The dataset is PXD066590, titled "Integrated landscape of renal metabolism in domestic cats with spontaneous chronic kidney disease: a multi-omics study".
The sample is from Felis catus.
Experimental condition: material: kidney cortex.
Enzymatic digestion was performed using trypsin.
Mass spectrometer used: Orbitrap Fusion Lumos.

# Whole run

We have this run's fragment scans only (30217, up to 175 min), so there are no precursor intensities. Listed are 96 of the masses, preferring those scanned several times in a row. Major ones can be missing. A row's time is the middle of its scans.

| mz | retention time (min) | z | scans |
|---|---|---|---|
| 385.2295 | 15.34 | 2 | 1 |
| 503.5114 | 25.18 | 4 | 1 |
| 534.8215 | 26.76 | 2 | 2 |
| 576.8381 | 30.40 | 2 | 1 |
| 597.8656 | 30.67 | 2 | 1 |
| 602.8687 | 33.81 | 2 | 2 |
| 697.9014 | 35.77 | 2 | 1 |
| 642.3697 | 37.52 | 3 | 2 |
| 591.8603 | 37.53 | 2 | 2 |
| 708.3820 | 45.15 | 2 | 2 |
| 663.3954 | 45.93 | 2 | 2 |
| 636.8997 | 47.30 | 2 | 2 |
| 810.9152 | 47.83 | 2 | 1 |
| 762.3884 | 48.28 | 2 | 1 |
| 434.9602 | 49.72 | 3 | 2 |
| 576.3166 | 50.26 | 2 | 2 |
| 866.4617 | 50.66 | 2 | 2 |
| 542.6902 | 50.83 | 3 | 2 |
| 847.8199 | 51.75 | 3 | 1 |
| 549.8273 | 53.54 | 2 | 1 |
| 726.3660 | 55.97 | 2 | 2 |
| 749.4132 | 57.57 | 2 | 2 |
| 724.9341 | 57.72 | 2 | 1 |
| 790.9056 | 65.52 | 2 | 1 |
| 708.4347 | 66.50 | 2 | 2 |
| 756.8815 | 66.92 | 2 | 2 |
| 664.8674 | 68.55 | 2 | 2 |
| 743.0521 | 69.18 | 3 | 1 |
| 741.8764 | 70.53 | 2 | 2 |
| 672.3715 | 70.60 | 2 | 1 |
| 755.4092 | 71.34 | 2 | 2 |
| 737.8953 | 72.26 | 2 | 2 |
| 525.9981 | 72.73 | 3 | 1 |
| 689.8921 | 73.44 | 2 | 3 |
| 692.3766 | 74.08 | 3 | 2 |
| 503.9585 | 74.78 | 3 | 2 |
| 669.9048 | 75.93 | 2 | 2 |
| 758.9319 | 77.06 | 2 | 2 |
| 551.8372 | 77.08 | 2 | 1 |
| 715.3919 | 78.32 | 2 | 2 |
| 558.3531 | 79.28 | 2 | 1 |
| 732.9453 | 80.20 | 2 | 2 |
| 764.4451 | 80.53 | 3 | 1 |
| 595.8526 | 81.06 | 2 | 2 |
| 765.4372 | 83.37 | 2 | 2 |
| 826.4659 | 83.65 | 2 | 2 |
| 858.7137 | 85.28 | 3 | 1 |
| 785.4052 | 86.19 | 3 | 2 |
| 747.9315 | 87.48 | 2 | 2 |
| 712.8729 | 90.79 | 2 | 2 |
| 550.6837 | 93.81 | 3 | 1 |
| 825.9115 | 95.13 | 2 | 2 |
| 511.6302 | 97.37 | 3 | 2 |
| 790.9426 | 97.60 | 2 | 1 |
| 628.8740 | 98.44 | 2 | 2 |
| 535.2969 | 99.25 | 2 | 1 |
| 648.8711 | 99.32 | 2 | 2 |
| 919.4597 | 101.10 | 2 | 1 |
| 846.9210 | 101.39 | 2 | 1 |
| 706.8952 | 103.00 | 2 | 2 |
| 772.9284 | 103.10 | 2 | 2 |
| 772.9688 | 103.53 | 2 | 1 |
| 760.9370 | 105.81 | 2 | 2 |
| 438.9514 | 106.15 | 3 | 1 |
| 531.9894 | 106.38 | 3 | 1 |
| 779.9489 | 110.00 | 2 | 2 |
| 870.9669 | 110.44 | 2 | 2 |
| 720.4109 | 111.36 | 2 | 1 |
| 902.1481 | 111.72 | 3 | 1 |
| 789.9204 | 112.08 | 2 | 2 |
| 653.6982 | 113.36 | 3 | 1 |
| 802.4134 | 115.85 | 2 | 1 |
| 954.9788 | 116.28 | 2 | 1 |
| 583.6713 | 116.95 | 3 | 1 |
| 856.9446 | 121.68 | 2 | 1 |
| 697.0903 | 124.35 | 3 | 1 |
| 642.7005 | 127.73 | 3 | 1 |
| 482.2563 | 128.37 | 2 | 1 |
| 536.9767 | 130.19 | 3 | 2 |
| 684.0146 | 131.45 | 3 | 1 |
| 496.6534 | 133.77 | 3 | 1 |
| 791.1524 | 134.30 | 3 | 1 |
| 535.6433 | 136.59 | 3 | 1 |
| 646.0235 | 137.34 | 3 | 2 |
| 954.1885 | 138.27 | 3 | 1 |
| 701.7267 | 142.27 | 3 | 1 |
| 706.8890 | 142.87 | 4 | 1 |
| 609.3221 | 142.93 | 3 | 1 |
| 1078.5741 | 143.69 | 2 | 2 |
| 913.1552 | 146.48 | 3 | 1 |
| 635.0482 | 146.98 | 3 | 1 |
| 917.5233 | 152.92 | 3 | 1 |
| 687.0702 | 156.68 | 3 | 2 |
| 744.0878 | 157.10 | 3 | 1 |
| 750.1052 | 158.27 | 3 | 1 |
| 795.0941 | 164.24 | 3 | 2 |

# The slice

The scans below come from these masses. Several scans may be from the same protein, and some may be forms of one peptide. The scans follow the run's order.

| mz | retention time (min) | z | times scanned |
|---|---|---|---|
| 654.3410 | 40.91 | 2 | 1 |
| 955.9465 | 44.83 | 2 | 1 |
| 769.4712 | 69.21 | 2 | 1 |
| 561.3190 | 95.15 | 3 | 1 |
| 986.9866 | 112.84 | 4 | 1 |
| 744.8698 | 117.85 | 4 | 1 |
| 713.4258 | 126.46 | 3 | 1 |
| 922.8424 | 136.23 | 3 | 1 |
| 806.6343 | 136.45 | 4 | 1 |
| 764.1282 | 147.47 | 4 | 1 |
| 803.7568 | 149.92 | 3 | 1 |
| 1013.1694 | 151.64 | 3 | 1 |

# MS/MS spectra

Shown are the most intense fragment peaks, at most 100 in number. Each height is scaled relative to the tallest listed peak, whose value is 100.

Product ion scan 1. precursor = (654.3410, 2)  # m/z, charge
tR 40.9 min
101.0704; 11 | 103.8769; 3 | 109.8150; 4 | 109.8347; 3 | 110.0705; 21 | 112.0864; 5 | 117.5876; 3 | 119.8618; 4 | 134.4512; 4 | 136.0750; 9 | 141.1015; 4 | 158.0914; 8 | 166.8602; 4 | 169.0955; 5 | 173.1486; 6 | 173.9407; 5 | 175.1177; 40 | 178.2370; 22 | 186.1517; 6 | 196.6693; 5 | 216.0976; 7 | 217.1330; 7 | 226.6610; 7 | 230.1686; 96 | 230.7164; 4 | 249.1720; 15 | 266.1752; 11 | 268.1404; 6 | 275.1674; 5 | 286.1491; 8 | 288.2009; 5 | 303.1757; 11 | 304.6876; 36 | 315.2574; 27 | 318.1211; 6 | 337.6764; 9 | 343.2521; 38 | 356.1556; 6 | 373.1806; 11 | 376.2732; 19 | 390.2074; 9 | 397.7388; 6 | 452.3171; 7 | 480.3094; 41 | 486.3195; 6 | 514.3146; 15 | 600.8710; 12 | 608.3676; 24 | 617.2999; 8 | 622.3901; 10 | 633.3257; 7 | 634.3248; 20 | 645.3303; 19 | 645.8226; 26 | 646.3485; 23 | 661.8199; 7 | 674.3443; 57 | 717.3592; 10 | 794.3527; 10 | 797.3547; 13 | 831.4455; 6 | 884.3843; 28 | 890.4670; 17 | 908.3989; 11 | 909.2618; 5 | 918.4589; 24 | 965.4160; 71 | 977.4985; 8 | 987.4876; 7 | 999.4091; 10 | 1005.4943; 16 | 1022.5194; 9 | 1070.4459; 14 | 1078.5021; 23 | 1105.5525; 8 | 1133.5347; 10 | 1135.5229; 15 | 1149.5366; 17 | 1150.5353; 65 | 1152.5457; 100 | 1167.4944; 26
Sequence: (tmt)-IGNC(cam)PFSQR
Reliability: 0.99
Other possibilities: nothing close
Source protein: Chloride intracellular channel protein (CLIC4, A0ABI8AD37)
Peak identities:
* 175.12 = y1+
* 303.18 = y2+
* 390.21 = y3+
* 634.32 = y5+
* 794.35 = y6+
* 908.40 = y7+
* 965.42 = y8+
* 343.25 = b1+
* 514.31 = b3+
* 674.34 = b4+
* 918.46 = b6+
* 1005.49 = b7+
* 158.09 = y1-NH3+
* 286.15 = y2-NH3+
* 373.18 = y3-NH3+
* 617.30 = y5-NH3+
* 987.49 = b7-H2O+
* 315.26 = a1+
* 486.32 = a3+
* 646.35 = a4+
* 890.47 = a6+
* 977.50 = a7+
* 645.33 = prec-H2O++
* 645.82 = prec-NH3++
* 101.07 = Imm-Q
* 112.09 = Imm-R-NH3
* 230.17 = cleaved tag

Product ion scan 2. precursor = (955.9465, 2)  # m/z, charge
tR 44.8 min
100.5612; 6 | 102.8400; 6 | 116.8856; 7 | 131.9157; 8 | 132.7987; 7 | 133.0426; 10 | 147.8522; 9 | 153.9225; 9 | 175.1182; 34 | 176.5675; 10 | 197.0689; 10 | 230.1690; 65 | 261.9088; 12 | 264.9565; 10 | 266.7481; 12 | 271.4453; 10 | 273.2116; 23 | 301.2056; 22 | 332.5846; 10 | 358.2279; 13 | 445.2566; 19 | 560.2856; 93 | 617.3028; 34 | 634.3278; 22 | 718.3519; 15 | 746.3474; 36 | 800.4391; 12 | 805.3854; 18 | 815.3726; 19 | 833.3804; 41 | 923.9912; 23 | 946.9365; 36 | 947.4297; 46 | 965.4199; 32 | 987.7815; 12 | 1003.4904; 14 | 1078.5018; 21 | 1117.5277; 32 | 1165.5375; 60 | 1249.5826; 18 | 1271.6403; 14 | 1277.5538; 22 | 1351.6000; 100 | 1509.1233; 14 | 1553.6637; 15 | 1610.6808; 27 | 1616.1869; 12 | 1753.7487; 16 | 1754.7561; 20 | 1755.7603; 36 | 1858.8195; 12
Relative to scan 1, the neutral mass is about 603.21 Da heavier. Recurring here: that scan's y1+, y5+ and y8+. Moved by the same mass: that scan's b3+ to 1117.53 (b10+ here), b4+ to 1277.55 (b11+ here).
Sequence: (tmt)-AGSDGESIGNC(cam)PFSQR
Reliability: 0.99
Other possibilities: nothing close
Source protein: Chloride intracellular channel protein (CLIC4, A0ABI8AD37)
Peak identities:
* 175.12 = y1+
* 634.33 = y5+
* 965.42 = y8+
* 1078.50 = y9+
* 1165.54 = y10+
* 1351.60 = y12+
* 1553.66 = y14+
* 1610.68 = y15+
* 301.21 = b1+
* 358.23 = b2+
* 445.26 = b3+
* 560.29 = b4+
* 617.30 = b5+
* 746.35 = b6+
* 833.38 = b7+
* 1003.49 = b9+
* 1117.53 = b10+
* 1277.55 = b11+
* 815.37 = b7-H2O+
* 273.21 = a1+
* 718.35 = a6+
* 805.39 = a7+
* 946.94 = prec-H2O++
* 947.43 = prec-NH3++
* 133.04 = Imm-C(cam)
* 230.17 = cleaved tag

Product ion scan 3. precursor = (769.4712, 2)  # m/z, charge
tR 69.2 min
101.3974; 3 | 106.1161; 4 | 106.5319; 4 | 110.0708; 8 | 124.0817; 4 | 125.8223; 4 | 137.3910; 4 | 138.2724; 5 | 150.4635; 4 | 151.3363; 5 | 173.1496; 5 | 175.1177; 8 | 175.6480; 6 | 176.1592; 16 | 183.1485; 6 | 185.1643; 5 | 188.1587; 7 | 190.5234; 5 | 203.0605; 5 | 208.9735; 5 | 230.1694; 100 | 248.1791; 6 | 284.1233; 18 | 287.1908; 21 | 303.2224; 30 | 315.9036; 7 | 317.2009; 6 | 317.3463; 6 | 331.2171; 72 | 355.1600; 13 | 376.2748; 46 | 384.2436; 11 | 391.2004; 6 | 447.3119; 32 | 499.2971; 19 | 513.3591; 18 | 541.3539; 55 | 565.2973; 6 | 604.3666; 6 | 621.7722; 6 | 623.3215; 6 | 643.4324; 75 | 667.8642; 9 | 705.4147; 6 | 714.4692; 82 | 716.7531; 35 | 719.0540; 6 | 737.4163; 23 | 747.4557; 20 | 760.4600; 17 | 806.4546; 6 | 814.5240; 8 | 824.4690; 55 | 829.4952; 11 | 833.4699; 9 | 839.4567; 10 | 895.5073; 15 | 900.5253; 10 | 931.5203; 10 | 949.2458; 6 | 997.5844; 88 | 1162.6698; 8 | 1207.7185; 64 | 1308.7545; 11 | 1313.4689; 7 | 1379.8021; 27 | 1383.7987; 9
Sequence: (tmt)-TPLPADAPVAK(tmt)
Reliability: 0.99
Other possibilities: nothing close
Source protein: CN hydrolase domain-containing protein (UPB1, A0ABI8A9B9)
Peak identities:
* 376.27 = y1+
* 447.31 = y2+
* 643.43 = y4+
* 714.47 = y5+
* 829.50 = y6+
* 900.53 = y7+
* 997.58 = y8+
* 499.30 = y8++
* 1207.72 = y10+
* 604.37 = y10++
* 331.22 = b1+
* 541.35 = b3+
* 824.47 = b6+
* 895.51 = b7+
* 1162.67 = b10+
* 806.45 = b6-H2O+
* 303.22 = a1+
* 513.36 = a3+
* 760.46 = prec-H2O++
* 284.12 = internal-PAD
* 355.16 = internal-PADA
* 565.30 = internal-PLPADA
* 230.17 = cleaved tag

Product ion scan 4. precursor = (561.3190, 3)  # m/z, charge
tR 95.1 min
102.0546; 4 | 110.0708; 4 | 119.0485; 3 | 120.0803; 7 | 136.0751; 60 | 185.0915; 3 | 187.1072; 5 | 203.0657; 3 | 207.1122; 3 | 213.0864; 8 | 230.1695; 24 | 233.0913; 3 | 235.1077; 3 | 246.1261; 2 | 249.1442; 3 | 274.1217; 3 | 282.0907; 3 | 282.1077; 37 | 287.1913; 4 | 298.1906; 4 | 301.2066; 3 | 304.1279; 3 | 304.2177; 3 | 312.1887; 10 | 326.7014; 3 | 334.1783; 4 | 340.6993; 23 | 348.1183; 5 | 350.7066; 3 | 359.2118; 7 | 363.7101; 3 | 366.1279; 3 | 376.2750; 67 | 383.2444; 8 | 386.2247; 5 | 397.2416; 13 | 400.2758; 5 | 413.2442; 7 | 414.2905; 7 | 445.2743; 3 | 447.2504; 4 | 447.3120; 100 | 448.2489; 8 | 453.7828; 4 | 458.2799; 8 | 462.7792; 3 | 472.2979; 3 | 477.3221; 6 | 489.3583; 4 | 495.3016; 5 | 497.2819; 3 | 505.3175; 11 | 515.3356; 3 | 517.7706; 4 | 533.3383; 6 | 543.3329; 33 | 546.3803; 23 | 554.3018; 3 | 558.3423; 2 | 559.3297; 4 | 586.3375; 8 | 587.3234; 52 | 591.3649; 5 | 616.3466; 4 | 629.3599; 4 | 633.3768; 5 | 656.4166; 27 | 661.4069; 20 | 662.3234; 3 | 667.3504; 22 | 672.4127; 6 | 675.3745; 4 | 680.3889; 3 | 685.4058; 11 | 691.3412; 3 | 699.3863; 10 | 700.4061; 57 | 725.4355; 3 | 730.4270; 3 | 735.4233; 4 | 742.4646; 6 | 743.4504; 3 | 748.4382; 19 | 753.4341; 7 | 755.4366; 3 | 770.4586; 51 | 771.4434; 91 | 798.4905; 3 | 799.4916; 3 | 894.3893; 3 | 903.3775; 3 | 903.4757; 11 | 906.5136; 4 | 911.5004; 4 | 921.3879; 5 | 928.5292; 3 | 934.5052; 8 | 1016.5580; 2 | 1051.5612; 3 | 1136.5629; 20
Sequence: (tmt)-EVEIAYSDVAK(tmt)
Reliability: 0.99
Other possibilities: nothing close
Source protein: Chloride intracellular channel protein (CLIC4, A0ABI8AD37)
Peak identities:
* 376.28 = y1+
* 447.31 = y2+
* 546.38 = y3+
* 661.41 = y4+
* 748.44 = y5+
* 911.50 = y6+
* 359.21 = b1+
* 458.28 = b2+
* 587.32 = b3+
* 700.41 = b4+
* 771.44 = b5+
* 934.51 = b6+
* 1136.56 = b8+
* 730.43 = y5-H2O+
* 447.25 = y6-H2O++
* 753.43 = b5-H2O+
* 559.33 = a3+
* 672.41 = a4+
* 743.45 = a5+
* 906.51 = a6+
* 203.07 = internal-SD
* 207.11 = internal-AY-CO
* 235.11 = internal-AY
* 348.12 = internal-YSD-H2O
* 366.13 = internal-YSD
* 102.05 = Imm-E
* 136.08 = Imm-Y
* 230.17 = cleaved tag
Probably mixed in: (tmt)-GEGLVLEYNTK(tmt) [z=3] - y2+ 477.32, b4+ 586.34, y3+ 591.36, b5+ 685.41, b6+ 798.49

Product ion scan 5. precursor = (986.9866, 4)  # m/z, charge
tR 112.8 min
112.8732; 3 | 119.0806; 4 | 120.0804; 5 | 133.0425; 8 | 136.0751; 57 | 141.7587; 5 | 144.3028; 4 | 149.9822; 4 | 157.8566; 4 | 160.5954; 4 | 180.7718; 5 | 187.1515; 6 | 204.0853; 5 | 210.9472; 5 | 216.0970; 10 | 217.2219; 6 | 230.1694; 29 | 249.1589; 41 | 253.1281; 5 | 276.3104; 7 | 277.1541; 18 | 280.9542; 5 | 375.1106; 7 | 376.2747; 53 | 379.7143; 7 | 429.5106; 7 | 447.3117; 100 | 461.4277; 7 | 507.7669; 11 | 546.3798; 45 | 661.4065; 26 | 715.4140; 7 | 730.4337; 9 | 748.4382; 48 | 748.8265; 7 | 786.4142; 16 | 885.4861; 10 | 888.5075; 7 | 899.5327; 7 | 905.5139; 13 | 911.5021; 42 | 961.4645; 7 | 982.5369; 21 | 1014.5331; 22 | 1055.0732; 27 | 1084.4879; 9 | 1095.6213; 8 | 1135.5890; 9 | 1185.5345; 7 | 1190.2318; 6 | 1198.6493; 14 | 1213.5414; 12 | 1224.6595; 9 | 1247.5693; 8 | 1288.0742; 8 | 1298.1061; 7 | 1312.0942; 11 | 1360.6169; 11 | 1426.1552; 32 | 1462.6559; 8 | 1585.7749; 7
Against scan 4, this peptide measures about 2262.98 Da heavier. Shared peaks include scan 4's y1+, y2+, y3+, y4+, y5+ and y6+.
Sequence: YLTNAYSRDEFTNTC(cam)PSDK(tmt)EVEIAYSDVAK(tmt)
Reliability: 0.99
Other possibilities: nothing close
Source protein: Chloride intracellular channel protein (CLIC4, A0ABI8AD37)
Peak identities:
* 376.27 = y1+
* 447.31 = y2+
* 546.38 = y3+
* 661.41 = y4+
* 748.44 = y5+
* 911.50 = y6+
* 982.54 = y7+
* 1095.62 = y8+
* 1224.66 = y9+
* 905.51 = y12++
* 1055.07 = y15++
* 277.15 = b2+
* 1213.54 = b10+
* 1360.62 = b11+
* 730.43 = y5-H2O+
* 249.16 = a2+
* 216.10 = internal-TN
* 715.41 = internal-K(tmt)EVE
* 786.41 = internal-PSDK(tmt)E
* 885.49 = internal-PSDK(tmt)EV
* 120.08 = Imm-F
* 133.04 = Imm-C(cam)
* 136.08 = Imm-Y
* 230.17 = cleaved tag

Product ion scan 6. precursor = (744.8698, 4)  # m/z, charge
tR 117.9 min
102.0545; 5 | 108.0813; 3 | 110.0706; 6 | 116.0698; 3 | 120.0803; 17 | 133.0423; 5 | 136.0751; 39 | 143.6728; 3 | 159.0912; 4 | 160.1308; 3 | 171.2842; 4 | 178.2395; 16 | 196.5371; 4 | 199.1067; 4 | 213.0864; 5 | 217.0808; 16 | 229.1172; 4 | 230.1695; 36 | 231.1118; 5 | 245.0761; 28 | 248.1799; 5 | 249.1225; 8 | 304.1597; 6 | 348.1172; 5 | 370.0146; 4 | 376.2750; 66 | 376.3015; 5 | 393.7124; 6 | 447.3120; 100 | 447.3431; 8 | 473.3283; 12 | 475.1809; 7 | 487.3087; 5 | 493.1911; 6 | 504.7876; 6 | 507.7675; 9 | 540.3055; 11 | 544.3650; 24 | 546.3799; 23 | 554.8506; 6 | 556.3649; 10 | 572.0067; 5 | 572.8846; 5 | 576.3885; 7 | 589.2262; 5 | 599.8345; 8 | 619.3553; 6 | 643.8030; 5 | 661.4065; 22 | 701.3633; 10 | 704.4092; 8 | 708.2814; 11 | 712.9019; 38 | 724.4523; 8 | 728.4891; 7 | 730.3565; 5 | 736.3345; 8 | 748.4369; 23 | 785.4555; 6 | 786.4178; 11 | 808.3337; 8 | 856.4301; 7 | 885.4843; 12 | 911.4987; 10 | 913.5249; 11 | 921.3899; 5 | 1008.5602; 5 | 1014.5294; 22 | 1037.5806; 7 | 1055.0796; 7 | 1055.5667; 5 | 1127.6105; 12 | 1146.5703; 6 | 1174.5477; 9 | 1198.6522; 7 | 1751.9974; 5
Against scan 5, this peptide measures about 968.47 Da lighter. The peaks in common include scan 5's y1+, y2+, y3+, y4+, y5+, y6+ and y15++. Moved by the same mass: that scan's b10+ to 245.08 (b2+ here).
Sequence: DEFTNTC(cam)PSDK(tmt)EVEIAYSDVAK(tmt)
Reliability: 0.90
Other possibilities: nothing close
Source protein: Chloride intracellular channel protein (CLIC4, A0ABI8AD37)
Peak identities:
* 376.28 = y1+
* 447.31 = y2+
* 546.38 = y3+
* 661.41 = y4+
* 748.44 = y5+
* 911.50 = y6+
* 1055.08 = y15++
* 245.08 = b2+
* 493.19 = b4+
* 708.28 = b6+
* 475.18 = b4-H2O+
* 589.23 = b5-H2O+
* 217.08 = a2+
* 229.12 = internal-EV
* 231.11 = internal-FT-H2O
* 249.12 = internal-FT
* 487.31 = internal-K(tmt)E
* 786.42 = internal-PSDK(tmt)E
* 885.48 = internal-PSDK(tmt)EV
* 102.05 = Imm-E
* 120.08 = Imm-F
* 133.04 = Imm-C(cam)
* 136.08 = Imm-Y
* 230.17 = cleaved tag

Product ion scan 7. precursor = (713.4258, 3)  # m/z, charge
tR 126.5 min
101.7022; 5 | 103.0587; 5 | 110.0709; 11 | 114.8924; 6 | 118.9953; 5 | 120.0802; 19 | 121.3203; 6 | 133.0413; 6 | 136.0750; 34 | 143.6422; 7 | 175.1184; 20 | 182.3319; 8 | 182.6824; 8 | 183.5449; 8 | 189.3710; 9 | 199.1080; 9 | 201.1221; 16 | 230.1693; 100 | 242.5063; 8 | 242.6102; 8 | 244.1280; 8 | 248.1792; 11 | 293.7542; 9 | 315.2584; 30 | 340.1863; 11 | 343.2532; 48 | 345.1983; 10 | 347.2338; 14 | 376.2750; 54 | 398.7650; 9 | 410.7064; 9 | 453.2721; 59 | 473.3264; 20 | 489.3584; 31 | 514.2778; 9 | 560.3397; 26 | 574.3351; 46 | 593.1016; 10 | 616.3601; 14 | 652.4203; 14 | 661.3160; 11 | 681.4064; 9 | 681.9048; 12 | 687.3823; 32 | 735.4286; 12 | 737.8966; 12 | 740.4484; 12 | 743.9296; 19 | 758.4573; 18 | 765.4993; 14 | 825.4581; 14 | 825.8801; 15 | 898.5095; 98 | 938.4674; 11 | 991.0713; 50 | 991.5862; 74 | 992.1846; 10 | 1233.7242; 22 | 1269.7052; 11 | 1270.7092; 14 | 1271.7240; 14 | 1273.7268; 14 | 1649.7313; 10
Sequence: (tmt)-LPPRPDLEPELYLK(tmt)
Reliability: 0.99
Other possibilities: nothing close
Source protein: Ig-like domain-containing protein (TAPBP, A0ABI8ACS0)
Peak identities:
* 376.28 = y1+
* 489.36 = y2+
* 652.42 = y3+
* 765.50 = y4+
* 1233.72 = y8+
* 898.51 = y13++
* 343.25 = b1+
* 347.23 = b4++
* 453.27 = b6++
* 574.34 = b8++
* 687.38 = b10++
* 743.93 = b11++
* 825.46 = b12++
* 315.26 = a1+
* 340.19 = internal-LEP
* 136.08 = Imm-Y
* 230.17 = cleaved tag

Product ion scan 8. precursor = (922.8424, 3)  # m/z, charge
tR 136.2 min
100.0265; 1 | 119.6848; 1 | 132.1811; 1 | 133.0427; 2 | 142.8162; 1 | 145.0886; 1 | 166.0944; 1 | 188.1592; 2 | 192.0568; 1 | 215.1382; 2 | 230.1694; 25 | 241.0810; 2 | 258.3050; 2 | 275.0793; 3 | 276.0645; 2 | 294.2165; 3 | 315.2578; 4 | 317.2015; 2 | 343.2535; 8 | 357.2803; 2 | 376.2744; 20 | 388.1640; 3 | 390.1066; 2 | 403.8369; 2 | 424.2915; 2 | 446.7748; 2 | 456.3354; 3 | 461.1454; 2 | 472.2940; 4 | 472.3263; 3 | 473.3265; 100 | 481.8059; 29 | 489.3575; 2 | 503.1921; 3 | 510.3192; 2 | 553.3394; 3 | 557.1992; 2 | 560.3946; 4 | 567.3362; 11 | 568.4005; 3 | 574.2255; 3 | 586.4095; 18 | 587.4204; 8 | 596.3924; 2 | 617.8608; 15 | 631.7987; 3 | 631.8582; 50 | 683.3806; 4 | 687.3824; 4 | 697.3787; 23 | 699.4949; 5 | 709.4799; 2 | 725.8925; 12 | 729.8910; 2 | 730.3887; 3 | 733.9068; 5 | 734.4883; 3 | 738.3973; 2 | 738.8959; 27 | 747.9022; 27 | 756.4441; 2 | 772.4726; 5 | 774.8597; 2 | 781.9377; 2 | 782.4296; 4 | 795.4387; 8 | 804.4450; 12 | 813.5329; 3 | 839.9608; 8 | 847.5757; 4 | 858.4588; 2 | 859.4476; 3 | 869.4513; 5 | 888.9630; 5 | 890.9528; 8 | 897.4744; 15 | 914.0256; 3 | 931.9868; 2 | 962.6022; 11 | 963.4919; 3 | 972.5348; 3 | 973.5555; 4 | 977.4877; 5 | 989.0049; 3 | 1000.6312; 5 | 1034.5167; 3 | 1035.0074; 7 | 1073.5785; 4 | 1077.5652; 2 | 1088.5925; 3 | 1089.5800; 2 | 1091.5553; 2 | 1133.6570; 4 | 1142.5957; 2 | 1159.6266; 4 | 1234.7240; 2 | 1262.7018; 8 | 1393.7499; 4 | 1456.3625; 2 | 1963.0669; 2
Sequence: (tmt)-K(tmt)FLDGNEMTLADC(cam)NLLPK(tmt)
Reliability: 0.99
Other possibilities: nothing close
Source protein: Chloride intracellular channel protein (CLIC4, A0ABI8AD37)
Peak identities:
* 376.27 = y1+
* 473.33 = y2+
* 586.41 = y3+
* 699.49 = y4+
* 813.53 = y5+
* 973.56 = y6+
* 1088.59 = y7+
* 1159.63 = y8+
* 687.38 = y10++
* 587.42 = b1+
* 294.22 = b1++
* 734.49 = b2+
* 847.58 = b3+
* 424.29 = b3++
* 962.60 = b4+
* 481.81 = b4++
* 510.32 = b5++
* 1133.66 = b6+
* 567.34 = b6++
* 1262.70 = b7+
* 631.86 = b7++
* 1393.75 = b8+
* 697.38 = b8++
* 747.90 = b9++
* 804.45 = b10++
* 839.96 = b11++
* 897.47 = b12++
* 977.49 = b13++
* 1034.52 = b14++
* 568.40 = y3-H2O+
* 1142.60 = y8-NH3+
* 738.90 = b9-H2O++
* 795.44 = b10-H2O++
* 888.96 = b12-NH3++
* 215.14 = internal-TL
* 275.08 = internal-C(cam)N
* 276.06 = internal-DC(cam)
* 388.16 = internal-C(cam)NL
* 390.11 = internal-DC(cam)N
* 461.15 = internal-ADC(cam)N
* 503.19 = internal-DC(cam)NL
* 133.04 = Imm-C(cam)
* 230.17 = cleaved tag

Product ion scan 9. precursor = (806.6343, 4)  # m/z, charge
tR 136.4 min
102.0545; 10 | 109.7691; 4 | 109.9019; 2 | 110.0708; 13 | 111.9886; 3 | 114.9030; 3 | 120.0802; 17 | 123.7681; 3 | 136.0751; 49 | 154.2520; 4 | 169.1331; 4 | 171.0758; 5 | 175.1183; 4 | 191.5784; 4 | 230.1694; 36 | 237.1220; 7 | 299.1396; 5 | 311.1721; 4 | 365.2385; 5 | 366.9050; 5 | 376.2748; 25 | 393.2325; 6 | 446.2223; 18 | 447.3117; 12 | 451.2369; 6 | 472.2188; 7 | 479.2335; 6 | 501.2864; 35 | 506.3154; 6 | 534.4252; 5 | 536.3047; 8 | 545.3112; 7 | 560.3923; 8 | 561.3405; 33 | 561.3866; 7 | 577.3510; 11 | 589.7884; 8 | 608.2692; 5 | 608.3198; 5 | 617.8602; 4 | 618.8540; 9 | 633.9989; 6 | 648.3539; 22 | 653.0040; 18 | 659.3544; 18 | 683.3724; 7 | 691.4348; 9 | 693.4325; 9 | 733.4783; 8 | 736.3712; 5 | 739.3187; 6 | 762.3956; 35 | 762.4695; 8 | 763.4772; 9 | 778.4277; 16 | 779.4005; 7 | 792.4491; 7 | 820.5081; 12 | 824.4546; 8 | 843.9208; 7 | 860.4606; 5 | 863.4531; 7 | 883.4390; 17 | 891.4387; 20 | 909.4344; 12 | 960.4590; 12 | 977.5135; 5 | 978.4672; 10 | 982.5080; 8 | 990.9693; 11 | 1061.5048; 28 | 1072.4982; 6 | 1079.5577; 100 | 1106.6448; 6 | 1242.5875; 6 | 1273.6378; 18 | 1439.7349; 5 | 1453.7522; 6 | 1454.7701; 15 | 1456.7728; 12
Sequence: (tmt)-VGDFNESTYYMEGNLGHPVFQTQFGR picked at isotope +1
Reliability: 0.99
Other possibilities: nothing close
Source protein: CN hydrolase domain-containing protein (UPB1, A0ABI8A9B9)
Peak identities:
* 175.12 = y1+
* 608.32 = y5+
* 736.37 = y6+
* 883.44 = y7+
* 982.51 = y8+
* 1079.56 = y9+
* 1273.64 = y11+
* 779.40 = y14++
* 843.92 = y15++
* 909.43 = y16++
* 990.97 = y17++
* 501.29 = b3+
* 648.35 = b4+
* 762.40 = b5+
* 891.44 = b6+
* 978.47 = b7+
* 1242.59 = b9+
* 960.46 = b7-H2O+
* 1061.50 = b8-H2O+
* 102.05 = Imm-E
* 110.07 = Imm-H
* 120.08 = Imm-F
* 136.08 = Imm-Y
* 230.17 = cleaved tag

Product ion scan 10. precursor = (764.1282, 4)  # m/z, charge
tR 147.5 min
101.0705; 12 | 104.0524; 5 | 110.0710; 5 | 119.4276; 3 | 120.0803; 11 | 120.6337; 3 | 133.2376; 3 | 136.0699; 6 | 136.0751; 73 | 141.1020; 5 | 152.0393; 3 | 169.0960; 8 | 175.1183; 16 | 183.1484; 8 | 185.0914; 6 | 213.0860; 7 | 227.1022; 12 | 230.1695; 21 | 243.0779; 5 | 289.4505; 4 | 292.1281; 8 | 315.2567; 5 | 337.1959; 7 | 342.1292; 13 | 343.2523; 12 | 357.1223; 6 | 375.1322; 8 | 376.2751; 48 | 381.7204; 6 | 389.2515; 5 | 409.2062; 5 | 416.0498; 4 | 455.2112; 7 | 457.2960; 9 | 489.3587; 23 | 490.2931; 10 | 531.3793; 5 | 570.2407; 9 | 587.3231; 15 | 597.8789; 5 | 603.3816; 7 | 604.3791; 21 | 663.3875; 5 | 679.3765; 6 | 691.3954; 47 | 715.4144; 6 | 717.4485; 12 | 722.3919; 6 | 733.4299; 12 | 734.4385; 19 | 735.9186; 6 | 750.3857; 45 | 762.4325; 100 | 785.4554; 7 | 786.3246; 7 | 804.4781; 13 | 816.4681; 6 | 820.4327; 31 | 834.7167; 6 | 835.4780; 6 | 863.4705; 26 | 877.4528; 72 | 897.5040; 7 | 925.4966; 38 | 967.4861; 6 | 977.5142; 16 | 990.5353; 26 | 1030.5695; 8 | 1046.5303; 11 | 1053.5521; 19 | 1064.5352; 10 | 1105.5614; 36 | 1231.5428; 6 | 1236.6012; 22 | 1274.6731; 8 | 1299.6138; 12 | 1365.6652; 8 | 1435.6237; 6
Sequence: (tmt)-LDEYLNSPLPDEIDENSM(ox)EDIK(tmt)
Reliability: 0.99
Other possibilities: nothing close
Source protein: Chloride intracellular channel protein (CLIC4, A0ABI8AD37)
Peak identities:
* 376.28 = y1+
* 489.36 = y2+
* 604.38 = y3+
* 733.43 = y4+
* 967.49 = y6+
* 343.25 = b1+
* 587.32 = b3+
* 750.39 = b4+
* 863.47 = b5+
* 977.51 = b6+
* 1064.54 = b7+
* 1274.67 = b9+
* 715.41 = y4-H2O+
* 816.47 = y5-CH4SO+
* 1046.53 = b7-H2O+
* 315.26 = a1+
* 722.39 = a4+
* 835.48 = a5+
* 342.13 = internal-PDE
* 455.21 = internal-LPDE
* 570.24 = internal-PDEID
* 104.05 = Imm-M
* 136.08 = Imm-Y
* 230.17 = cleaved tag

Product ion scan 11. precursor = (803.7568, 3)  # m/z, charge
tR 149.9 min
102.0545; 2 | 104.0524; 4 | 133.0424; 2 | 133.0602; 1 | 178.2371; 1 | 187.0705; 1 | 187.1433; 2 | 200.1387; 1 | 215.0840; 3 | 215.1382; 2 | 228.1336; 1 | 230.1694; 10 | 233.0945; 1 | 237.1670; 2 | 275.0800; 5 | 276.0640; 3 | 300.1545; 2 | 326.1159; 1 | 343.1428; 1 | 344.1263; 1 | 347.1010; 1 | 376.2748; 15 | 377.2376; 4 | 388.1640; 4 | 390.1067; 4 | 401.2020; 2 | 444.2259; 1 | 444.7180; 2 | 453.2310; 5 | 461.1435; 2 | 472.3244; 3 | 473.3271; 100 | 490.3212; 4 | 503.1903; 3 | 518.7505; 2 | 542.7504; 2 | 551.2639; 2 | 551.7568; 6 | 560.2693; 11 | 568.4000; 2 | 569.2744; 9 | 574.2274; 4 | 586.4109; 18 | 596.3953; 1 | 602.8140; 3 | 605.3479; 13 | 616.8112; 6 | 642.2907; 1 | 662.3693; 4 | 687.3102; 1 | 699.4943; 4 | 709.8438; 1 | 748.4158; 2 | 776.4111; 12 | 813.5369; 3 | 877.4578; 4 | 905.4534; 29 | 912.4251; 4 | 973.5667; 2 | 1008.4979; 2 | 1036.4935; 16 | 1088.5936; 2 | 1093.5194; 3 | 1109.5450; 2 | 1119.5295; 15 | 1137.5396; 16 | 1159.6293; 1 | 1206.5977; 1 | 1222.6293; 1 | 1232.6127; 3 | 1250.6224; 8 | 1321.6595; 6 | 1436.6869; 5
Relative to scan 8, this peptide measures about 357.26 Da lighter. The peaks in common include scan 8's y1+, y2+, y3+, y4+, y5+, y6+, y7+ and y8+. Moved by the same mass: scan 8's b2+ to 377.24 (b1+ here), b3+ to 490.32 (b2+ here), b4+ to 605.35 (b3+ here), b6+ to 776.41 (b5+ here), b7+ to 905.45 (b6+ here).
Sequence: (tmt)-FLDGNEMTLADC(cam)NLLPK(tmt)
Reliability: 0.99
Other possibilities: nothing close
Source protein: Chloride intracellular channel protein (CLIC4, A0ABI8AD37)
Peak identities:
* 376.27 = y1+
* 473.33 = y2+
* 237.17 = y2++
* 586.41 = y3+
* 699.49 = y4+
* 813.54 = y5+
* 973.57 = y6+
* 1088.59 = y7+
* 1159.63 = y8+
* 377.24 = b1+
* 490.32 = b2+
* 605.35 = b3+
* 662.37 = b4+
* 776.41 = b5+
* 905.45 = b6+
* 1036.49 = b7+
* 1137.54 = b8+
* 1250.62 = b9+
* 1321.66 = b10+
* 1436.69 = b11+
* 568.40 = y3-H2O+
* 1008.50 = y16-NH3++
* 1119.53 = b8-H2O+
* 1232.61 = b9-H2O+
* 748.42 = a5+
* 877.46 = a6+
* 1109.55 = a8+
* 1222.63 = a9+
* 187.07 = internal-AD
* 187.14 = internal-TL-CO
* 200.14 = internal-NL-CO
* 215.08 = internal-MT-H2O
* 215.14 = internal-TL
* 228.13 = internal-NL
* 233.09 = internal-MT
* 275.08 = internal-C(cam)N
* 276.06 = internal-DC(cam)
* 300.15 = internal-LAD
* 347.10 = internal-ADC(cam)
* 388.16 = internal-C(cam)NL
* 390.11 = internal-DC(cam)N
* 401.20 = internal-TLAD
* 461.14 = internal-ADC(cam)N
* 503.19 = internal-DC(cam)NL
* 102.05 = Imm-E
* 104.05 = Imm-M
* 133.04 = Imm-C(cam)
* 230.17 = cleaved tag

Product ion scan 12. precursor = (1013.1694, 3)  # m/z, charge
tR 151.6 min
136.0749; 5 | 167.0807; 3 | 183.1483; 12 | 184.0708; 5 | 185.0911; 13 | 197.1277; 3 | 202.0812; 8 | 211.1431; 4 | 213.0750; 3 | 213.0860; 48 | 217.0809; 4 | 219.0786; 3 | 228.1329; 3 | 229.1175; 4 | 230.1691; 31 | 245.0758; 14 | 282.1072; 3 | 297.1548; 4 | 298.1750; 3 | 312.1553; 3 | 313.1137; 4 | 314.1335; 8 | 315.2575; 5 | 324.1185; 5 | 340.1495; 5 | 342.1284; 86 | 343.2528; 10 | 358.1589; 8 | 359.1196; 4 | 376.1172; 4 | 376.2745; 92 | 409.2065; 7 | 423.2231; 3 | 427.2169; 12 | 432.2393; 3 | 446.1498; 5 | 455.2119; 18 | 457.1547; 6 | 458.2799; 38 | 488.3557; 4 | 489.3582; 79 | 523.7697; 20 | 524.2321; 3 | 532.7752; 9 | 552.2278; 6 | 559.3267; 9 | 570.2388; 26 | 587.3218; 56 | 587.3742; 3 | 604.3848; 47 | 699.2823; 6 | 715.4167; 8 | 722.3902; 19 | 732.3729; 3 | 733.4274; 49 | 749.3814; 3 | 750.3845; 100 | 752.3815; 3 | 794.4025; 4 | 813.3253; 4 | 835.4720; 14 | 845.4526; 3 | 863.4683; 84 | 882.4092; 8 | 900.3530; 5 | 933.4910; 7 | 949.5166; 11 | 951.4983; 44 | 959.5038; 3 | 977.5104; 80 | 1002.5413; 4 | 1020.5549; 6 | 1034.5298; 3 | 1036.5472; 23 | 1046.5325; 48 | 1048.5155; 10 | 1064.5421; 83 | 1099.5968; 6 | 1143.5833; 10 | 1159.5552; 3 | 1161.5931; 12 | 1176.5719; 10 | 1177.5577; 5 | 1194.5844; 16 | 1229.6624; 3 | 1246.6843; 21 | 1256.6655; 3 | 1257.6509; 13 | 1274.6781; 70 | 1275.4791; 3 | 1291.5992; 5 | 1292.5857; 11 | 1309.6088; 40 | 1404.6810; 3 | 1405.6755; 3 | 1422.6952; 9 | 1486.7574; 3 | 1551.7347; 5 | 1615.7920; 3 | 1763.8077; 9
Against scan 10, this peptide measures about 16.00 Da lighter. The peaks in common include scan 10's b5+, b6+, b7+, b9+, y1+, y2+, y3+ and y4+. Moved by the same mass: scan 10's y6+ to 951.50.
Sequence: (tmt)-LDEYLNSPLPDEIDENSMEDIK(tmt)
Reliability: 0.99
Other possibilities: nothing close
Source protein: Chloride intracellular channel protein (CLIC4, A0ABI8AD37)
Peak identities:
* 376.27 = y1+
* 489.36 = y2+
* 604.38 = y3+
* 733.43 = y4+
* 951.50 = y6+
* 1194.58 = y8+
* 1309.61 = y9+
* 1422.70 = y10+
* 1551.73 = y11+
* 1763.81 = y13+
* 882.41 = y13++
* 343.25 = b1+
* 458.28 = b2+
* 587.32 = b3+
* 750.38 = b4+
* 863.47 = b5+
* 977.51 = b6+
* 1064.54 = b7+
* 1161.59 = b8+
* 1274.68 = b9+
* 1486.76 = b11+
* 1615.79 = b12+
* 715.42 = y4-H2O+
* 933.49 = y6-H2O+
* 1048.52 = y7-NH3+
* 1176.57 = y8-H2O+
* 1177.56 = y8-NH3+
* 1291.60 = y9-H2O+
* 1292.59 = y9-NH3+
* 1404.68 = y10-H2O+
* 1405.68 = y10-NH3+
* 732.37 = b4-H2O+
* 845.45 = b5-H2O+
* 959.50 = b6-H2O+
* 1046.53 = b7-H2O+
* 1143.58 = b8-H2O+
* 1256.67 = b9-H2O+
* 1257.65 = b9-NH3+
* 315.26 = a1+
* 559.33 = a3+
* 722.39 = a4+
* 835.47 = a5+
* 949.52 = a6+
* 1036.55 = a7+
* 1246.68 = a9+
* 167.08 = internal-SP-H2O
* 183.15 = internal-PL-CO
* 184.07 = internal-NS-H2O
* 185.09 = internal-SP
* 202.08 = internal-NS
* 211.14 = internal-PL
* 213.09 = internal-PD
* 217.08 = internal-DE-CO
* 219.08 = internal-SM
* 228.13 = internal-LN
* 229.12 = internal-ID
* 245.08 = internal-DE
* 298.18 = internal-SPL
* 324.12 = internal-PDE-H2O
* 340.15 = internal-DEI-H2O
* 342.13 = internal-PDE
* 358.16 = internal-DEI
* 359.12 = internal-DEN
* 376.12 = internal-MED
* 423.22 = internal-PLPD
* 446.15 = internal-DENS
* 455.21 = internal-LPDE
* 570.24 = internal-PDEID
* 699.28 = internal-PDEIDE
* 136.07 = Imm-Y
* 230.17 = cleaved tag

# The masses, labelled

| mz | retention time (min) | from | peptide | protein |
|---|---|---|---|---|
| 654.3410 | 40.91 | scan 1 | (tmt)-IGNC(cam)PFSQR | CLIC4 |
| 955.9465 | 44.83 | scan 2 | (tmt)-AGSDGESIGNC(cam)PFSQR | CLIC4 |
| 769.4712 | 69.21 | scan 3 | (tmt)-TPLPADAPVAK(tmt) | UPB1 |
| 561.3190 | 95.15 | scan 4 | (tmt)-EVEIAYSDVAK(tmt) | CLIC4 |
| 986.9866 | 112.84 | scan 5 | YLTNAYSRDEFTNTC(cam)PSDK(tmt)EVEIAYSDVAK(tmt) | CLIC4 |
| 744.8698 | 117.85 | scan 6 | DEFTNTC(cam)PSDK(tmt)EVEIAYSDVAK(tmt) | CLIC4 |
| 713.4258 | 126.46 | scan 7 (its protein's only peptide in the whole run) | (tmt)-LPPRPDLEPELYLK(tmt) | TAPBP (rests on one peptide) |
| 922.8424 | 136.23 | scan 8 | (tmt)-K(tmt)FLDGNEMTLADC(cam)NLLPK(tmt) | CLIC4 |
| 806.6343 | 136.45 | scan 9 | (tmt)-VGDFNESTYYMEGNLGHPVFQTQFGR picked at isotope +1 | UPB1 |
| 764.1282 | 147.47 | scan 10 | (tmt)-LDEYLNSPLPDEIDENSM(ox)EDIK(tmt) | CLIC4 |
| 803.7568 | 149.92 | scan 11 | (tmt)-FLDGNEMTLADC(cam)NLLPK(tmt) | CLIC4 |
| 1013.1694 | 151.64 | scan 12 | (tmt)-LDEYLNSPLPDEIDENSMEDIK(tmt) | CLIC4 |

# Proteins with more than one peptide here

- Scans 1, 2, 4, 5, 6, 8, 10, 11 and 12: 8 peptides of Chloride intracellular channel protein (CLIC4, A0ABI8AD37). These scans cover residues 25-40, 151-172, 177-194 and 220-249 of its 253 residues.
- Scans 3 and 9: 2 peptides of CN hydrolase domain-containing protein (UPB1, A0ABI8A9B9). These scans cover residues 81-91 and 202-227 of its 384 residues.